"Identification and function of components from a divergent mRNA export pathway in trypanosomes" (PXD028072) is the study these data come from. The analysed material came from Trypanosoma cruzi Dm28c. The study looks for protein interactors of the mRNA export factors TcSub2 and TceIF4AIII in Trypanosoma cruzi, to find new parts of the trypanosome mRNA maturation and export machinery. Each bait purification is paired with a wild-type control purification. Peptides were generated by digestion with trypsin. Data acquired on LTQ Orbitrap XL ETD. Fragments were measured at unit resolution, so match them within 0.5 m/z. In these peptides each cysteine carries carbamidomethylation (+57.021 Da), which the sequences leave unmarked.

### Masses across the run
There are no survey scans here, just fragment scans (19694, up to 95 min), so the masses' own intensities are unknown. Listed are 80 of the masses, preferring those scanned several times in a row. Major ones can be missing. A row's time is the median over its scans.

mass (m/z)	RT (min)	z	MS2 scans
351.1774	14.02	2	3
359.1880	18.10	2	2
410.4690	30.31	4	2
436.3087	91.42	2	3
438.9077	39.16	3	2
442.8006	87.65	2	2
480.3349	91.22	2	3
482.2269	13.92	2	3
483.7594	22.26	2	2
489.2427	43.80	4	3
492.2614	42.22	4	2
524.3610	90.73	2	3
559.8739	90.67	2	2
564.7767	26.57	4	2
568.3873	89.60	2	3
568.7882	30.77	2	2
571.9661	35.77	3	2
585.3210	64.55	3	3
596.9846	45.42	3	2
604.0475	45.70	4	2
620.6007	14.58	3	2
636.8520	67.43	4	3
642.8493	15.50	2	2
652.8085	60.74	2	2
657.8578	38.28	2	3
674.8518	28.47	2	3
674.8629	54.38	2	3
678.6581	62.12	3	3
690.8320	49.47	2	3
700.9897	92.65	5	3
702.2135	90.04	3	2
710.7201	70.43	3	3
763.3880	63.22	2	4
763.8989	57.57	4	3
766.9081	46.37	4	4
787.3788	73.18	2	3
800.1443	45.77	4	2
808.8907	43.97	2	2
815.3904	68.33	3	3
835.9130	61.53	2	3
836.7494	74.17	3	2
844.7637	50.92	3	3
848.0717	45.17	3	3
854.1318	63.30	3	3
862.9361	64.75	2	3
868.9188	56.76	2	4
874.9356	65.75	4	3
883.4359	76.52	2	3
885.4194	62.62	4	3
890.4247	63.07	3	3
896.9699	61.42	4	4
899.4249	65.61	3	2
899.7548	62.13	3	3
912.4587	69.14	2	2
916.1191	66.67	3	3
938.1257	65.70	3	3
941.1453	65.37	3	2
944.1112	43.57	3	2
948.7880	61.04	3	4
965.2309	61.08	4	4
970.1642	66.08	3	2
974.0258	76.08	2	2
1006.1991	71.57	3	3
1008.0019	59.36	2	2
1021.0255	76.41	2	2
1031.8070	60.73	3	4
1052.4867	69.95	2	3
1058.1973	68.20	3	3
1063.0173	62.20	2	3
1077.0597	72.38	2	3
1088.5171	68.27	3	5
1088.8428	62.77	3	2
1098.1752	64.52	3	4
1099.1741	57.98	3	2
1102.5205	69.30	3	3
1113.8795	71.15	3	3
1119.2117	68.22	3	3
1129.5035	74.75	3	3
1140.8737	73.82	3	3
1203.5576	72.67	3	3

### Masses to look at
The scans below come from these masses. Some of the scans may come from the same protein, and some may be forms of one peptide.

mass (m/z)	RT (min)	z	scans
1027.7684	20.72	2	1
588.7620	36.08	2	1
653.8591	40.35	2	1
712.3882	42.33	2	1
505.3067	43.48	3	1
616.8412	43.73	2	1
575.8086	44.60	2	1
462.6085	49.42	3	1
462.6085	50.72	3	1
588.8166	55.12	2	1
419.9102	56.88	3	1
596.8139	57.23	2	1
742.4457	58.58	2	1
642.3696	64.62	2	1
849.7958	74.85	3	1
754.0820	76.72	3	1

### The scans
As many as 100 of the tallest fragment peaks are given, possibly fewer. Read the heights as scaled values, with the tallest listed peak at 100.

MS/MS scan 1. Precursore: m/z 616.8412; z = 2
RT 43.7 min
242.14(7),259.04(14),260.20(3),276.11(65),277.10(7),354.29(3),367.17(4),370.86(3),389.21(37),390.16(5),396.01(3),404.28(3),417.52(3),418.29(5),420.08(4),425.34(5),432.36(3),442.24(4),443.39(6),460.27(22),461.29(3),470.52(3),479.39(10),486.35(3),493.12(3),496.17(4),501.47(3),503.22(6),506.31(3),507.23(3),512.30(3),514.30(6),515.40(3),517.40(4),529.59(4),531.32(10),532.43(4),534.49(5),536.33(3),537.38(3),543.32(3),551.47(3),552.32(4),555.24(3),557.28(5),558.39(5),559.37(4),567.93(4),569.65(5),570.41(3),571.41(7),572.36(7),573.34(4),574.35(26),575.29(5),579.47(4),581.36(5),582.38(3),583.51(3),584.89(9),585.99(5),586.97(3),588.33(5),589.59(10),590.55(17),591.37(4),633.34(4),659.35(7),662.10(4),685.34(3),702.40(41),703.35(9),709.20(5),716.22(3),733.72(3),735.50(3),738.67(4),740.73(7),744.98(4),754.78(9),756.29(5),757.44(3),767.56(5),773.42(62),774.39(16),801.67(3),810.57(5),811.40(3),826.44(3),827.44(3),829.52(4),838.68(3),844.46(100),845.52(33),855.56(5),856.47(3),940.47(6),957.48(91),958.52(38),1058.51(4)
Possible sequences:
1) FQIAAQNAITR (prob. 99%)
Protein: Triosephosphate isomerase, glycosomal (P52270)
Peak identities: 259.04 b2-NH3 or y2-NH3 | 276.11 b2 or y2 | 389.21 y3 or b3 | 460.27 b4 or y4 | 479.39 y9^2 | 514.30 b5-NH3 | 531.32 b5 | 532.43 b5+i | 557.28 y5-NH3 | 574.35 y5 | 575.29 y5+i | 659.35 b6 | 685.34 y6-NH3 | 702.40 y6 | 703.35 y6+i | 773.42 y7 | 774.39 y7+i | 844.46 y8 | 845.52 y8+i | 957.48 y9 or b9 | 1058.51 b10

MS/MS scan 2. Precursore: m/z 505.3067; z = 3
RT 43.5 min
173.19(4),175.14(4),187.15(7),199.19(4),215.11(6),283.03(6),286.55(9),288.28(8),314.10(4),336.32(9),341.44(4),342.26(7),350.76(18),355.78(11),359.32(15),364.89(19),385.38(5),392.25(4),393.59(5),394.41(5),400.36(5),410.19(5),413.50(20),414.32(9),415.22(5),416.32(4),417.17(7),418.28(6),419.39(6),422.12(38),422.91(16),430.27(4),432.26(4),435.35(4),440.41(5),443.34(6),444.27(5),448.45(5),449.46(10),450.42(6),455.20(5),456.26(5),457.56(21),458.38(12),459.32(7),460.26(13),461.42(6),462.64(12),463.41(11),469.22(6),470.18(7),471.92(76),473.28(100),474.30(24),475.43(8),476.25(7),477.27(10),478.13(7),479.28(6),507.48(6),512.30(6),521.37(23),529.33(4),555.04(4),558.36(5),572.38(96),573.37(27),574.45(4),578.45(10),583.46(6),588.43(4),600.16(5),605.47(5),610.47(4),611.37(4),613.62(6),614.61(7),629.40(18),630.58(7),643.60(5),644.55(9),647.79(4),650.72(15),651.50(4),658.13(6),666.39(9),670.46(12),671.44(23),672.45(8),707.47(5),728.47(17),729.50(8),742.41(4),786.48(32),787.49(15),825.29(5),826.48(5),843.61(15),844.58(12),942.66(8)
Possible sequences:
1) KKTVTAVDVVNALR (prob. 99%)
Protein: Histone H4 (TCDM_13771, V5BAE8)
Peak identities: 175.14 y1 | 288.28 y2 | 336.32 y6^2 | 355.78 b7-H2O^2 | 359.32 y3 | 364.89 b7^2 | 413.50 b8-H2O^2 | 422.12 b8^2 | 443.34 y8^2 | 471.92 b9^2 | 473.28 y4 | 474.30 y4+i | 521.37 b10^2 | 529.33 y10^2 | 558.36 b5 | 572.38 y5 | 573.37 y5+i | 578.45 b11^2 | 611.37 b6-H2O | 629.40 b6 or y12^2 | 670.46 b13^2 | 671.44 y6 | 672.45 y6+i | 728.47 b7 | 729.50 b7+i | 786.48 y7 | 787.49 y7+i | 843.61 b8 | 942.66 b9

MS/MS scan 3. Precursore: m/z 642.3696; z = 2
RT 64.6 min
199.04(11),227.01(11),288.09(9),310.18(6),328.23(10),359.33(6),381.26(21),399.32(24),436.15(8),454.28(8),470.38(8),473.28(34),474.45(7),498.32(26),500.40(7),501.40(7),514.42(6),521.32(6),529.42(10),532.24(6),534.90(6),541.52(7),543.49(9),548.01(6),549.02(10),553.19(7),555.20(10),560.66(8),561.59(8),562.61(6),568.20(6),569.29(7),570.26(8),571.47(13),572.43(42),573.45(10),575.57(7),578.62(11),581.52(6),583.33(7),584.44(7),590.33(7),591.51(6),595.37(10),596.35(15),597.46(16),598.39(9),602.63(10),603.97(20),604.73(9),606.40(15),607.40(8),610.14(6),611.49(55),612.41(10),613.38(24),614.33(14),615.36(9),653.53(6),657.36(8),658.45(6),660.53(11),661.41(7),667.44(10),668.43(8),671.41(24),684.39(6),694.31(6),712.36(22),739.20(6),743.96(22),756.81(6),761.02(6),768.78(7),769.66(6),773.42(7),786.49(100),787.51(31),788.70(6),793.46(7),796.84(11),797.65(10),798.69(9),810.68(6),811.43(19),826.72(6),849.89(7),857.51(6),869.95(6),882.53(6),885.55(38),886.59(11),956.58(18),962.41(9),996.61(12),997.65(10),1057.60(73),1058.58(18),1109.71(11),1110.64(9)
Against scan 2, the neutral mass is about 230.17 Da lighter. Recurring here: scan 2's y2, y3, y4, y5, y6, y7 and y10^2. Shifted by that mass: that scan's b5 to 328.23 (b3 here), b7 to 498.32 (b5 here), b8 to 613.38 (b6 here), b9 to 712.36 (b7 here).
Possible sequences:
1) [Delta:H(2)C(2)]-TVTAVDVVNALR (prob. 80%)
2) anything else (prob. 20%)
Protein: Histone H4 (TCDM_13771, V5BAE8), if the peptide is right
Peak identities: 288.09 y2 | 310.18 b3-H2O | 328.23 b3 | 359.33 y3 | 381.26 b4-H2O | 399.32 b4 | 470.38 a5 | 473.28 y4 | 474.45 y4+i | 498.32 b5 | 529.42 y10^2 | 572.43 y5 | 573.45 y5+i | 595.37 b6-H2O | 613.38 b6 | 671.41 y6 | 684.39 a7 | 694.31 b7-H2O | 712.36 b7 | 786.49 y7 | 787.51 y7+i | 793.46 b8-H2O | 811.43 b8 | 885.55 y8 | 886.59 y8+i | 956.58 y9 | 996.61 b10 | 1057.60 y10 | 1058.58 y10+i | 1109.71 b11 | 1110.64 b11+i

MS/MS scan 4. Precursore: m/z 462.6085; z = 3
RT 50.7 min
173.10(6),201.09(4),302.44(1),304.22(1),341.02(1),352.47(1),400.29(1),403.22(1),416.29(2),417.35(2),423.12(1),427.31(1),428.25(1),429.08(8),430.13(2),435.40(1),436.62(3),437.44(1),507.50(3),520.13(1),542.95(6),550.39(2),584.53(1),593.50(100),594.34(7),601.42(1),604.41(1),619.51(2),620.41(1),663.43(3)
Possible sequences:
1) TVTAVDVVNALRK (prob. 99%)
Protein: Histone H4 (TCDM_13771, V5BAE8)
Peak identities: 173.10 a2 | 201.09 b2 | 429.08 y12^3 | 507.50 y9^2 | 593.50 y11^2

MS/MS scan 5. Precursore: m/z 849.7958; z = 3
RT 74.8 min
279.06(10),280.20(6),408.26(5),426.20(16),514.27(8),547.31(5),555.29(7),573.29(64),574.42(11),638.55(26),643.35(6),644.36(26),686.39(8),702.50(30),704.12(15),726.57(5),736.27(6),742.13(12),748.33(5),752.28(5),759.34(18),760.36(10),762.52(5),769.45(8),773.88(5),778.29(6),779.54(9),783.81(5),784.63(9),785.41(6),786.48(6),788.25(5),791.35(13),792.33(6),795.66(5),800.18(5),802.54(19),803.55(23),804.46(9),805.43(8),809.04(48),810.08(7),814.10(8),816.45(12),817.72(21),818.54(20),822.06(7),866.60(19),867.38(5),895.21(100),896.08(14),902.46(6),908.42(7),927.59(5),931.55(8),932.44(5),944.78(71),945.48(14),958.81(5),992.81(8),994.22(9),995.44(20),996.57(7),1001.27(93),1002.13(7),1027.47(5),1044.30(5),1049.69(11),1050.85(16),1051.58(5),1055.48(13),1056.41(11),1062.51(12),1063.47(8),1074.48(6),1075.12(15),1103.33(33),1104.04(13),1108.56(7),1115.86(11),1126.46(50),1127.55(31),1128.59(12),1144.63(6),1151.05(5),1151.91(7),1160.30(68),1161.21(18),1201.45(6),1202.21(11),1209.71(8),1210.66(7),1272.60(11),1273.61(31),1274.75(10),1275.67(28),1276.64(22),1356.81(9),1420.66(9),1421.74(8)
Possible sequences:
1) DINGFLVGGASLKPEFVEIIEATK (prob. 99%)
Protein: Triosephosphate isomerase, glycosomal (P52270)
Peak identities: 547.31 b5 | 573.29 b12^2 | 638.55 y11^2 | 643.35 b6-NH3 | 702.50 y12^2 | 759.34 b7 or y13^2 | 786.48 y7-NH3 | 802.54 y14^2 | 803.55 y7 | 804.46 y7+i | 816.45 b8 | 866.60 y16^2 | 895.21 y17^2 | 902.46 y8 | 927.59 b10-NH3 | 944.78 y18^2 | 994.22 b19^2 | 1001.27 y19^2 | 1049.69 y9 | 1050.85 b20^2 | 1103.33 y21^2 | 1144.63 b12 | 1160.30 y22^2 | 1201.45 b23^2 | 1272.60 b13 | 1275.67 y11 | 1276.64 y11+i

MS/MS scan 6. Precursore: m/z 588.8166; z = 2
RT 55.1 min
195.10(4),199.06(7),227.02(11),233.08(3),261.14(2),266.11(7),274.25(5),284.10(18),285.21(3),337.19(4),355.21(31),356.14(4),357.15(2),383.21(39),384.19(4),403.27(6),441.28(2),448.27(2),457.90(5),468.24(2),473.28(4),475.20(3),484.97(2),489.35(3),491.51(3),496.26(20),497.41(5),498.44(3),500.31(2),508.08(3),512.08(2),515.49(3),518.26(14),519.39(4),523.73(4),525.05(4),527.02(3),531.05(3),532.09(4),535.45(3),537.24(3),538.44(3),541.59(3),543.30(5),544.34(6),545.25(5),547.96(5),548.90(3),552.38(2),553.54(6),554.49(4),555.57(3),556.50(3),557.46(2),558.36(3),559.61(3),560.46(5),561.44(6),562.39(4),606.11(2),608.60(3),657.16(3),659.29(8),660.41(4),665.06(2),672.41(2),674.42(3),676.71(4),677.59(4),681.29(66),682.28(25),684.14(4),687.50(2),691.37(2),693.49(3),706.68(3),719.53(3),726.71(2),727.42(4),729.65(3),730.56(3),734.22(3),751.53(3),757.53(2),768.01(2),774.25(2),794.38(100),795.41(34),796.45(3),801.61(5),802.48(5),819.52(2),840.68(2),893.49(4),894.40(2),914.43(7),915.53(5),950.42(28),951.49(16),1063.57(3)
Possible sequences: no peptide assigned

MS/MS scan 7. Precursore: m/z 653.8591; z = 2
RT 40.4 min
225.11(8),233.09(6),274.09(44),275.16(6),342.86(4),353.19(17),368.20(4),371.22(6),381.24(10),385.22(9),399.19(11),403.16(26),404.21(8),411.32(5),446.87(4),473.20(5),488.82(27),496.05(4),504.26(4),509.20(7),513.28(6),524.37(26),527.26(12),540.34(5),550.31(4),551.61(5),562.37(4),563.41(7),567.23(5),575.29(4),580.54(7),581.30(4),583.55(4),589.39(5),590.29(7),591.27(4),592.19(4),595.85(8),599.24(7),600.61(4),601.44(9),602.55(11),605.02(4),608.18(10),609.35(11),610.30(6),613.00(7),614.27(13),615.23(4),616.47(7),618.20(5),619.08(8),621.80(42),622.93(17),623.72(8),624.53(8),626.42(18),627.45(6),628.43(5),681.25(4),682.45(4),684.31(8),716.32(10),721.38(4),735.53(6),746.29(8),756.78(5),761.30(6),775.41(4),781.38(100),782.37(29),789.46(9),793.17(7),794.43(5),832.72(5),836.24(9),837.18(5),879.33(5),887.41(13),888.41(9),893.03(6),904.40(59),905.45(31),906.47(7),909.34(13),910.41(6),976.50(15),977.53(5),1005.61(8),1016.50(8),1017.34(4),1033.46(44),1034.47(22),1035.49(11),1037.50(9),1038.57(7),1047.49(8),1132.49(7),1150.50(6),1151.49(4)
Possible sequences:
1) RISGVIYDEVR (prob. 99%)
Protein: Histone H4 (TCDM_13771, V5BAE8)
Peak identities: 274.09 y2 | 385.22 y3-H2O | 403.16 y3 | 404.21 y3+i | 513.28 b5 | 609.35 b6-NH3 | 610.30 b6-NH3+i | 626.42 b6 | 627.45 b6+i | 681.25 y5 | 789.46 b7 | 794.43 y6 | 887.41 b8-NH3 | 888.41 b8-NH3+i | 904.40 b8 | 905.45 b8+i | 1016.50 b9-NH3 | 1017.34 b9-NH3+i | 1033.46 b9 | 1034.47 b9+i | 1037.50 y9 | 1038.57 y9+i | 1150.50 y10 | 1151.49 y10+i

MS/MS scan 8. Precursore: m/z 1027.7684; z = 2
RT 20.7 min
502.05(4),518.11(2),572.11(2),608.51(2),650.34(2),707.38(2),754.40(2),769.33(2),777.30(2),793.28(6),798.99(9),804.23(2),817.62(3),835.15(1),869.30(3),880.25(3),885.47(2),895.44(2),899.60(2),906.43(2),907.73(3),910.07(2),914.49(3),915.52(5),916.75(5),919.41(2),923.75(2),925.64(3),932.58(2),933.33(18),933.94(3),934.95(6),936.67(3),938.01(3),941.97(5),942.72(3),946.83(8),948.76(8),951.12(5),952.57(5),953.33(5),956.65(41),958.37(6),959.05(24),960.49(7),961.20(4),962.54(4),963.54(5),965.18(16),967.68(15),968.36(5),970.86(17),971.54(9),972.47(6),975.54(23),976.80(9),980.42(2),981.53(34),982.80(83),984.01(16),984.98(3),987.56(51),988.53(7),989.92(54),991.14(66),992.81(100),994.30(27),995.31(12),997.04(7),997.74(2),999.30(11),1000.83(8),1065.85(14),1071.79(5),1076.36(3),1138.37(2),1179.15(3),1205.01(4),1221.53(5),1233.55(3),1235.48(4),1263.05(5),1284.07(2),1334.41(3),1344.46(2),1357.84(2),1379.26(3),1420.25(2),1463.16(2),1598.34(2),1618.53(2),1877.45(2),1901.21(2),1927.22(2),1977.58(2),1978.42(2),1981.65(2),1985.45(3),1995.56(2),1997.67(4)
Possible sequences: none found

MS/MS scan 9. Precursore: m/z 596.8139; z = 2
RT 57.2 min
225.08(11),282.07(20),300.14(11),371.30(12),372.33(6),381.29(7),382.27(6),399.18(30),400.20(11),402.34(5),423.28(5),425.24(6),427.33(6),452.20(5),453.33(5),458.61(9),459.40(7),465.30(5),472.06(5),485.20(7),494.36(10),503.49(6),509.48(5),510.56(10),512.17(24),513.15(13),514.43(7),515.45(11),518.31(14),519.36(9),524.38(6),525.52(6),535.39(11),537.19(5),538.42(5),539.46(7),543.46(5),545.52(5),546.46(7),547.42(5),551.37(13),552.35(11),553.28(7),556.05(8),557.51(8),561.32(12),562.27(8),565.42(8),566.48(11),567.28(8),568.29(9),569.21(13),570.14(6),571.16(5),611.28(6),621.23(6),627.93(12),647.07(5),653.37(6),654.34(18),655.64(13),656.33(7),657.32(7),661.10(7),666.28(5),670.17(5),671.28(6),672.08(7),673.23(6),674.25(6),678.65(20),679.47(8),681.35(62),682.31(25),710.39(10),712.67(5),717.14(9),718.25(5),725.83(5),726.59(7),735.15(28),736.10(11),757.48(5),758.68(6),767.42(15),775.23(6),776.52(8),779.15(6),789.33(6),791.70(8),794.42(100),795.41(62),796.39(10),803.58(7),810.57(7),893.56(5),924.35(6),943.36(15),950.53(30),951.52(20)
Against scan 7, the neutral mass is about 114.09 Da lighter. The peaks in common include that scan's y5 and y6. Shifted by that mass: scan 7's b5 to 399.18 (b4 here), b6 to 512.17 (b5 here).
Possible sequences:
1) [Acetyl]-ISGVIYDEVR (prob. 80%)
2) anything else (prob. 20%)
Protein: Histone H4 (TCDM_13771, V5BAE8), if the peptide is right
Peak identities: 225.08 b2-H2O | 282.07 b3-H2O | 300.14 b3 | 371.30 a4 | 381.29 b4-H2O | 399.18 b4 | 400.20 b4+i | 494.36 b5-H2O | 512.17 b5 | 518.31 y4 | 657.32 b6-H2O | 681.35 y5 | 682.31 y5+i | 794.42 y6 | 795.41 y6+i | 893.56 y7 | 950.53 y8 | 951.52 y8+i

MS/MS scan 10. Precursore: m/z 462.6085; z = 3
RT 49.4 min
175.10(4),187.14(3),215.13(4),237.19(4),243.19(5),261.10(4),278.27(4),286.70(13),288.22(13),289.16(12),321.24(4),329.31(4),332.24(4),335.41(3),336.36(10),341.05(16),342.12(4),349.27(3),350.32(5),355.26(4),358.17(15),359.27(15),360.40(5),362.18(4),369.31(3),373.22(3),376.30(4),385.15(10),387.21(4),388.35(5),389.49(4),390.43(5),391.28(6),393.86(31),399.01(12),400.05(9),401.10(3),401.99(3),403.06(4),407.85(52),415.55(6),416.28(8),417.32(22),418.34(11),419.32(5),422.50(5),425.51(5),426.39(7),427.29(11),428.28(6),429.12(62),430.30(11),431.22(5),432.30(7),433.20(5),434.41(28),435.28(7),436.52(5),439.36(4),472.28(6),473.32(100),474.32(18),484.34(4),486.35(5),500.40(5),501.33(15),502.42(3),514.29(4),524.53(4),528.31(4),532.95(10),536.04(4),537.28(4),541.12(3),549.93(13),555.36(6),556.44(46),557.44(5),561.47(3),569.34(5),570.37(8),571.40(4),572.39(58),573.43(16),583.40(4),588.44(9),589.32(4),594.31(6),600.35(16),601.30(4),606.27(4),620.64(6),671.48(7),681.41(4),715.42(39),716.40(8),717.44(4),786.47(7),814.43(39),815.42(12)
Relative to scan 2, this peptide measures about 128.09 Da lighter. Shared peaks include scan 2's y1, y2, y3, y4, y5, y6, y6^2 and y7. Shifted by that mass, divided by the ion's charge: that scan's b7 to 600.35 (b6 here), b8 to 715.42 (b7 here), b8^2 to 358.17 (b7^2 here), b9 to 814.43 (b8 here), b9^2 to 407.85 (b8^2 here).
Possible sequences:
1) KTVTAVDVVNALR (prob. 99%)
Protein: Histone H4 (TCDM_13771, V5BAE8)
Peak identities: 175.10 y1 | 286.70 y5^2 | 288.22 y2 | 329.31 b3 | 336.36 y6^2 | 358.17 b7^2 | 359.27 y3 | 360.40 y3+i | 393.86 y7^2 | 407.85 b8^2 | 434.41 y8-H2O^2 | 473.32 y4 | 474.32 y4+i | 501.33 b5 | 502.42 b5+i | 549.93 b11^2 | 572.39 y5 | 573.43 y5+i | 600.35 b6 | 601.30 b6+i | 671.48 y6 | 715.42 b7 | 716.40 b7+i | 786.47 y7 | 814.43 b8 | 815.42 b8+i

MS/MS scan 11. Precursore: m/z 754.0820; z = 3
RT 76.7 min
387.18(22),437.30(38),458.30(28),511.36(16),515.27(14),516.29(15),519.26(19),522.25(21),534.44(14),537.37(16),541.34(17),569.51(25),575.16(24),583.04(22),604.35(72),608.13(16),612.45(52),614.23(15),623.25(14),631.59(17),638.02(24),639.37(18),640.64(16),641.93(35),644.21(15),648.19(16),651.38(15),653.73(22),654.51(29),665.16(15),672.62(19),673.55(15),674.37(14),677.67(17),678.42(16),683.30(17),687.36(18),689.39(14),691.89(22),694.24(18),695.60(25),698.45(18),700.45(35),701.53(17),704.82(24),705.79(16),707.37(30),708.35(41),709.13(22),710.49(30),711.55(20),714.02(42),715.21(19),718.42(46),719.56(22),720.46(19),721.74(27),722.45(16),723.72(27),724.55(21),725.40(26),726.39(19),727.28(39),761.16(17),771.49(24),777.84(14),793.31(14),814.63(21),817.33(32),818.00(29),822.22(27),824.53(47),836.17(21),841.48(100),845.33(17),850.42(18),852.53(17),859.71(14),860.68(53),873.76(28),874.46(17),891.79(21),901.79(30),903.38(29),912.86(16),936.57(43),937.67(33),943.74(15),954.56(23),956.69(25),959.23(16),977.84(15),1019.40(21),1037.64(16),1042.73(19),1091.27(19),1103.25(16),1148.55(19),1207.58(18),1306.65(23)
Possible sequences:
1) LPLLPGFNPEEVLNDPVLQR (prob. 90%)
Protein: DNA repair protein (TCDM_04565, V5BKT9)
Peak identities: 437.30 b4 | 515.27 y4 | 534.44 b5 | 604.35 b11^2 | 612.45 y5 | 704.82 y12^2 | 710.49 b13^2 | 727.28 y6 | 841.48 y7 | 852.53 b8 | 873.76 b16^2 | 954.56 y8 | 1207.58 b11 | 1306.65 b12

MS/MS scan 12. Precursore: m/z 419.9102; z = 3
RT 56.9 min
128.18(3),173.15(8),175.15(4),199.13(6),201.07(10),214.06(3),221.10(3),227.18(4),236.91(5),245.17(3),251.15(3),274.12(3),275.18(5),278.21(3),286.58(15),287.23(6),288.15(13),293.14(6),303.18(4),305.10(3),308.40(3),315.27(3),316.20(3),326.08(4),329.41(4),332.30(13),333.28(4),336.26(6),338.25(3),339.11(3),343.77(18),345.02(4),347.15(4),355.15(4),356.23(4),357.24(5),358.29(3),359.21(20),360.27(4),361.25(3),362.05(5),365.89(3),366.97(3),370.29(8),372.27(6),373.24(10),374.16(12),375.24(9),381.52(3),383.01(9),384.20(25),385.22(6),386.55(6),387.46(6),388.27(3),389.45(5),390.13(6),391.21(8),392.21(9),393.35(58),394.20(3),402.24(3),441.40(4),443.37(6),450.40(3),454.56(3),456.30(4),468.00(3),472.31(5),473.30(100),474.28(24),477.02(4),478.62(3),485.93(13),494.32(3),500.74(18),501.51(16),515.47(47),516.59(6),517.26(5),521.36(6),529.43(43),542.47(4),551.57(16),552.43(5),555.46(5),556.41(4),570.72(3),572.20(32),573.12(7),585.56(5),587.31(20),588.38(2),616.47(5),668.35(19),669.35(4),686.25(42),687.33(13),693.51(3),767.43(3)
Compared with scan 10, the neutral mass is about 128.09 Da lighter. The peaks in common include scan 10's y1, y2, y3, y4, y5 and y5^2. Moved by the same mass: scan 10's b3 to 201.07 (b2 here), b5 to 373.24 (b4 here), b6 to 472.31 (b5 here), b7 to 587.31 (b6 here), b8 to 686.25 (b7 here).
Possible sequences:
1) TVTAVDVVNALR (prob. 99%)
Protein: Histone H4 (TCDM_13771, V5BAE8)
Peak identities: 173.15 a2 | 175.15 y1 | 201.07 b2 | 274.12 a3 | 286.58 y5^2 | 288.15 y2 | 343.77 b7^2 | 359.21 y3 | 360.27 y3+i | 373.24 b4 | 384.20 b8-H2O^2 | 393.35 b8^2 | 472.31 b5 | 473.30 y4 | 474.28 y4+i | 485.93 b10^2 | 529.43 y10^2 | 572.20 y5 | 573.12 y5+i | 587.31 b6 | 588.38 b6+i | 668.35 b7-H2O | 669.35 b7-H2O+i | 686.25 b7 | 687.33 b7+i

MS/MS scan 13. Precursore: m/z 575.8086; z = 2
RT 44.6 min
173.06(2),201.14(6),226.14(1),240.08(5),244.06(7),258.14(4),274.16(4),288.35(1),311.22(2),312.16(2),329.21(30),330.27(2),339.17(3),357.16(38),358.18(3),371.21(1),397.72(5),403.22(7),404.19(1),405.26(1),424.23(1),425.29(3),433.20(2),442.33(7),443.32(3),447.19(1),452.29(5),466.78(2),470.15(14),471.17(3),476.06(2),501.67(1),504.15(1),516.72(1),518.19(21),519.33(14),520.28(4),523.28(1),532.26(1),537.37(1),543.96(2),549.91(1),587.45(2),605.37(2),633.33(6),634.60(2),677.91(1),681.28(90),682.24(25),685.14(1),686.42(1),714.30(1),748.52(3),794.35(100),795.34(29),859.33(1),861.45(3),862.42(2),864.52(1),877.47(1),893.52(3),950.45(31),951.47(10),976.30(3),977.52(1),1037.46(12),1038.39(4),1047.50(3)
Against scan 7, the neutral mass is about 156.10 Da lighter. Recurring here: scan 7's y2, y3, y5, y6 and y9. Moved by the same mass: scan 7's b5 to 357.16 (b4 here), b6 to 470.15 (b5 here), b7 to 633.33 (b6 here).
Possible sequences:
1) ISGVIYDEVR (prob. 99%)
Protein: Histone H4 (TCDM_13771, V5BAE8)
Peak identities: 201.14 b2 | 240.08 b3-H2O | 258.14 b3 | 274.16 y2 | 329.21 a4 | 339.17 b4-H2O | 357.16 b4 | 358.18 b4+i | 397.72 y6^2 | 403.22 y3 | 404.19 y3+i | 442.33 a5 | 452.29 b5-H2O | 466.78 y8-H2O^2 | 470.15 b5 | 471.17 b5+i | 518.19 y4 | 605.37 a6 | 633.33 b6 | 681.28 y5 | 682.24 y5+i | 794.35 y6 | 795.34 y6+i | 893.52 y7 | 950.45 y8 | 951.47 y8+i | 1037.46 y9 | 1038.39 y9+i

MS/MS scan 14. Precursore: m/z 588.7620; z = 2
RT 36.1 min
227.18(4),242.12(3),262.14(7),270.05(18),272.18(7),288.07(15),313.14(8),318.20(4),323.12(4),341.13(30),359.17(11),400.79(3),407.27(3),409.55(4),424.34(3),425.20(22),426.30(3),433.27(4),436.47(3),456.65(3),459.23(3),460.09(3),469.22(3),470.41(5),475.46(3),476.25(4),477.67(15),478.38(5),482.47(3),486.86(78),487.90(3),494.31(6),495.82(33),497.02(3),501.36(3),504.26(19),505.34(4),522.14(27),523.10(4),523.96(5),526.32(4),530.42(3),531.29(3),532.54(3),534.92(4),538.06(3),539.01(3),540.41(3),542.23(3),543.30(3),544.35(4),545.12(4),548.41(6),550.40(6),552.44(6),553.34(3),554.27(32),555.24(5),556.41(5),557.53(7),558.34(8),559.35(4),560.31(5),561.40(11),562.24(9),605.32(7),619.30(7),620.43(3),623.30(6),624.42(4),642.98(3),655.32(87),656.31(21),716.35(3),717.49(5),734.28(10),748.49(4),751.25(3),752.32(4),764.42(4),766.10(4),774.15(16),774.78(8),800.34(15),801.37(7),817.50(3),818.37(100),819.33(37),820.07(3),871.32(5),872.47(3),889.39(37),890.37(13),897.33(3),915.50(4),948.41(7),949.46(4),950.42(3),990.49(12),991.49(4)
Possible sequences:
1) DATAYTEYSR (prob. 99%)
Protein: Histone H4 (TCDM_13771, V5BAE8)
Peak identities: 262.14 y2 | 270.05 b3-H2O | 288.07 b3 | 341.13 b4-H2O | 359.17 b4 | 425.20 y3 | 426.30 y3+i | 486.86 y8-H2O^2 | 495.82 y8^2 | 504.26 b5-H2O | 505.34 b5-H2O+i | 522.14 b5 | 523.10 b5+i | 554.27 y4 | 555.24 y4+i | 605.32 b6-H2O | 623.30 b6 | 655.32 y5 | 656.31 y5+i | 734.28 b7-H2O | 752.32 b7 | 800.34 y6-H2O | 818.37 y6 | 819.33 y6+i | 889.39 y7 | 890.37 y7+i | 897.33 b8-H2O | 990.49 y8 | 991.49 y8+i

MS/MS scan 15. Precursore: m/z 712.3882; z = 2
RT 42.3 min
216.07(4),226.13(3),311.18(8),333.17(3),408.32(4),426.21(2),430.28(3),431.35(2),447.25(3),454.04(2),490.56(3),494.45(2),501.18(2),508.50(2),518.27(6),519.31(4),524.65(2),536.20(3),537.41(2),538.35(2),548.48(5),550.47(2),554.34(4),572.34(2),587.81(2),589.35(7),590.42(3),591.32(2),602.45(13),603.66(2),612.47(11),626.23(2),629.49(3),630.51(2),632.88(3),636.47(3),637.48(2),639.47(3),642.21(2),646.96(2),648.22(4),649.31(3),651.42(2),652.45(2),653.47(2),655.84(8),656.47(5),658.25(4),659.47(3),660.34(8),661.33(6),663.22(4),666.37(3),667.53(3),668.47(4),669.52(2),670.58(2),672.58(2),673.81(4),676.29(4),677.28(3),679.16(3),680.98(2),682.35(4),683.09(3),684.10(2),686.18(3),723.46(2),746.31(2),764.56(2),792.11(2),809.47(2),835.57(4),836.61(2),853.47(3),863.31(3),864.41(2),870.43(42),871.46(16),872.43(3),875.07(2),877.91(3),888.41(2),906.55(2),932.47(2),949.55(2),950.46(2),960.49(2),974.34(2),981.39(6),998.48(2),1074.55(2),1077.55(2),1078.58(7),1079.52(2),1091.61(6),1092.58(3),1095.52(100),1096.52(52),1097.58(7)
Possible sequences:
1) [Acetyl]-ASKPQPIAAANWK (prob. 99%)
Protein: Triosephosphate isomerase, glycosomal (P52270)
Peak identities: 311.18 b3-H2O | 333.17 y2 | 426.21 b4 | 447.25 y3 | 518.27 y4 | 536.20 b5-H2O | 554.34 b5 | 589.35 y5 | 590.42 y5+i | 612.47 y11^2 | 651.42 b6 | 655.84 y12^2 | 660.34 y6 | 853.47 y8-NH3 | 870.43 y8 | 871.46 y8+i | 906.55 b9 | 960.49 b10-NH3 | 1074.55 b11-NH3 | 1078.58 y10-NH3 | 1079.52 y10-NH3+i | 1091.61 b11 | 1092.58 b11+i | 1095.52 y10 | 1096.52 y10+i

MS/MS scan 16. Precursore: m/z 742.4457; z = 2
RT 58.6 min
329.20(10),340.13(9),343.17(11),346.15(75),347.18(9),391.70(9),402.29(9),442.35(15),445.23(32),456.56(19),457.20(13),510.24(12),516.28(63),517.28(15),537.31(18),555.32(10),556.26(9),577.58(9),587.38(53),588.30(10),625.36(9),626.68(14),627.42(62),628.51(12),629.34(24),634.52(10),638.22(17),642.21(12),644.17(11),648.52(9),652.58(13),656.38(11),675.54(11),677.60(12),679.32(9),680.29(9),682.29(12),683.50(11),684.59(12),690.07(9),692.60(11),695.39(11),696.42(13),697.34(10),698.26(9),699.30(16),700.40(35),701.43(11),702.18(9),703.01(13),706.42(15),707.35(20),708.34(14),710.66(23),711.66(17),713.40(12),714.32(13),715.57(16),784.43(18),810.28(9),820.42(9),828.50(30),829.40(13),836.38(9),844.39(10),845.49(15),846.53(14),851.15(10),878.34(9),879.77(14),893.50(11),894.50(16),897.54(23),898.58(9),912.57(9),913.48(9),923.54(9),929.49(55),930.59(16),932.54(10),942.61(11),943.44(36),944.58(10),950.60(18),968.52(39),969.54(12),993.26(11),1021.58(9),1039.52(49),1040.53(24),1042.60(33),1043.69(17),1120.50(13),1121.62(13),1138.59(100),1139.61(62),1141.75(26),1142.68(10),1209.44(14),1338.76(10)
Possible sequences:
1) TAAVVLTQLAAVAQK (prob. 99%)
Protein: Triosephosphate isomerase, glycosomal (P52270)
Peak identities: 329.20 y3-NH3 | 343.17 b4 | 346.15 y3 | 442.35 b5 | 445.23 y4 | 516.28 y5 | 517.28 y5+i | 537.31 b6-H2O | 555.32 b6 | 587.38 y6 | 588.30 y6+i | 656.38 b7 | 700.40 y7 | 701.43 y7+i | 784.43 b8 | 828.50 y8 | 829.40 y8+i | 897.54 b9 | 898.58 b9+i | 929.49 y9 | 930.59 y9+i | 968.52 b10 | 969.54 b10+i | 1021.58 b11-H2O | 1039.52 b11 | 1040.53 b11+i | 1042.60 y10 | 1043.69 y10+i | 1121.62 b12-NH3 | 1138.59 b12 | 1139.61 b12+i | 1141.75 y11 | 1142.68 y11+i

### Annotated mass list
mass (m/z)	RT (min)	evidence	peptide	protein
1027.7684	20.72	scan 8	not assigned	-
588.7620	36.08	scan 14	DATAYTEYSR	Histone H4 (V5BAE8)
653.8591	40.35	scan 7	RISGVIYDEVR	Histone H4 (V5BAE8)
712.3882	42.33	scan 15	[Acetyl]-ASKPQPIAAANWK	Triosephosphate isomerase, glycosomal (P52270)
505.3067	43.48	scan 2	KKTVTAVDVVNALR	Histone H4 (V5BAE8)
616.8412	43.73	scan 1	FQIAAQNAITR	Triosephosphate isomerase, glycosomal (P52270)
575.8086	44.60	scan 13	ISGVIYDEVR	Histone H4 (V5BAE8)
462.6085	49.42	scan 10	KTVTAVDVVNALR	Histone H4 (V5BAE8)
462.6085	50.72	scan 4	TVTAVDVVNALRK	Histone H4 (V5BAE8)
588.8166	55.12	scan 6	not assigned	-
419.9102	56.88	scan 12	TVTAVDVVNALR	Histone H4 (V5BAE8)
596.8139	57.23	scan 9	[Acetyl]-ISGVIYDEVR (uncertain)	Histone H4 (V5BAE8), if the peptide is right
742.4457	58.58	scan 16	TAAVVLTQLAAVAQK	Triosephosphate isomerase, glycosomal (P52270)
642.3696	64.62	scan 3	[Delta:H(2)C(2)]-TVTAVDVVNALR (uncertain)	Histone H4 (V5BAE8), if the peptide is right
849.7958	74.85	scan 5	DINGFLVGGASLKPEFVEIIEATK	Triosephosphate isomerase, glycosomal (P52270)
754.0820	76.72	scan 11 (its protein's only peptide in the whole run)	LPLLPGFNPEEVLNDPVLQR	DNA repair protein (V5BKT9) (rests on one peptide)

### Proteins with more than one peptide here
- Scans 1, 5, 15 and 16: 4 peptides of Triosephosphate isomerase, glycosomal (P52270). These scans cover residues 2-14, 61-71, 140-154 and 228-251 of its 251 residues.
- Scans 2, 4, 7, 10, 12, 13 and 14: 7 peptides of Histone H4 (TCDM_13771, V5BAE8). These scans cover residues 44-54 and 67-91 of its 100 residues. Scans 3 and 9 may belong here too.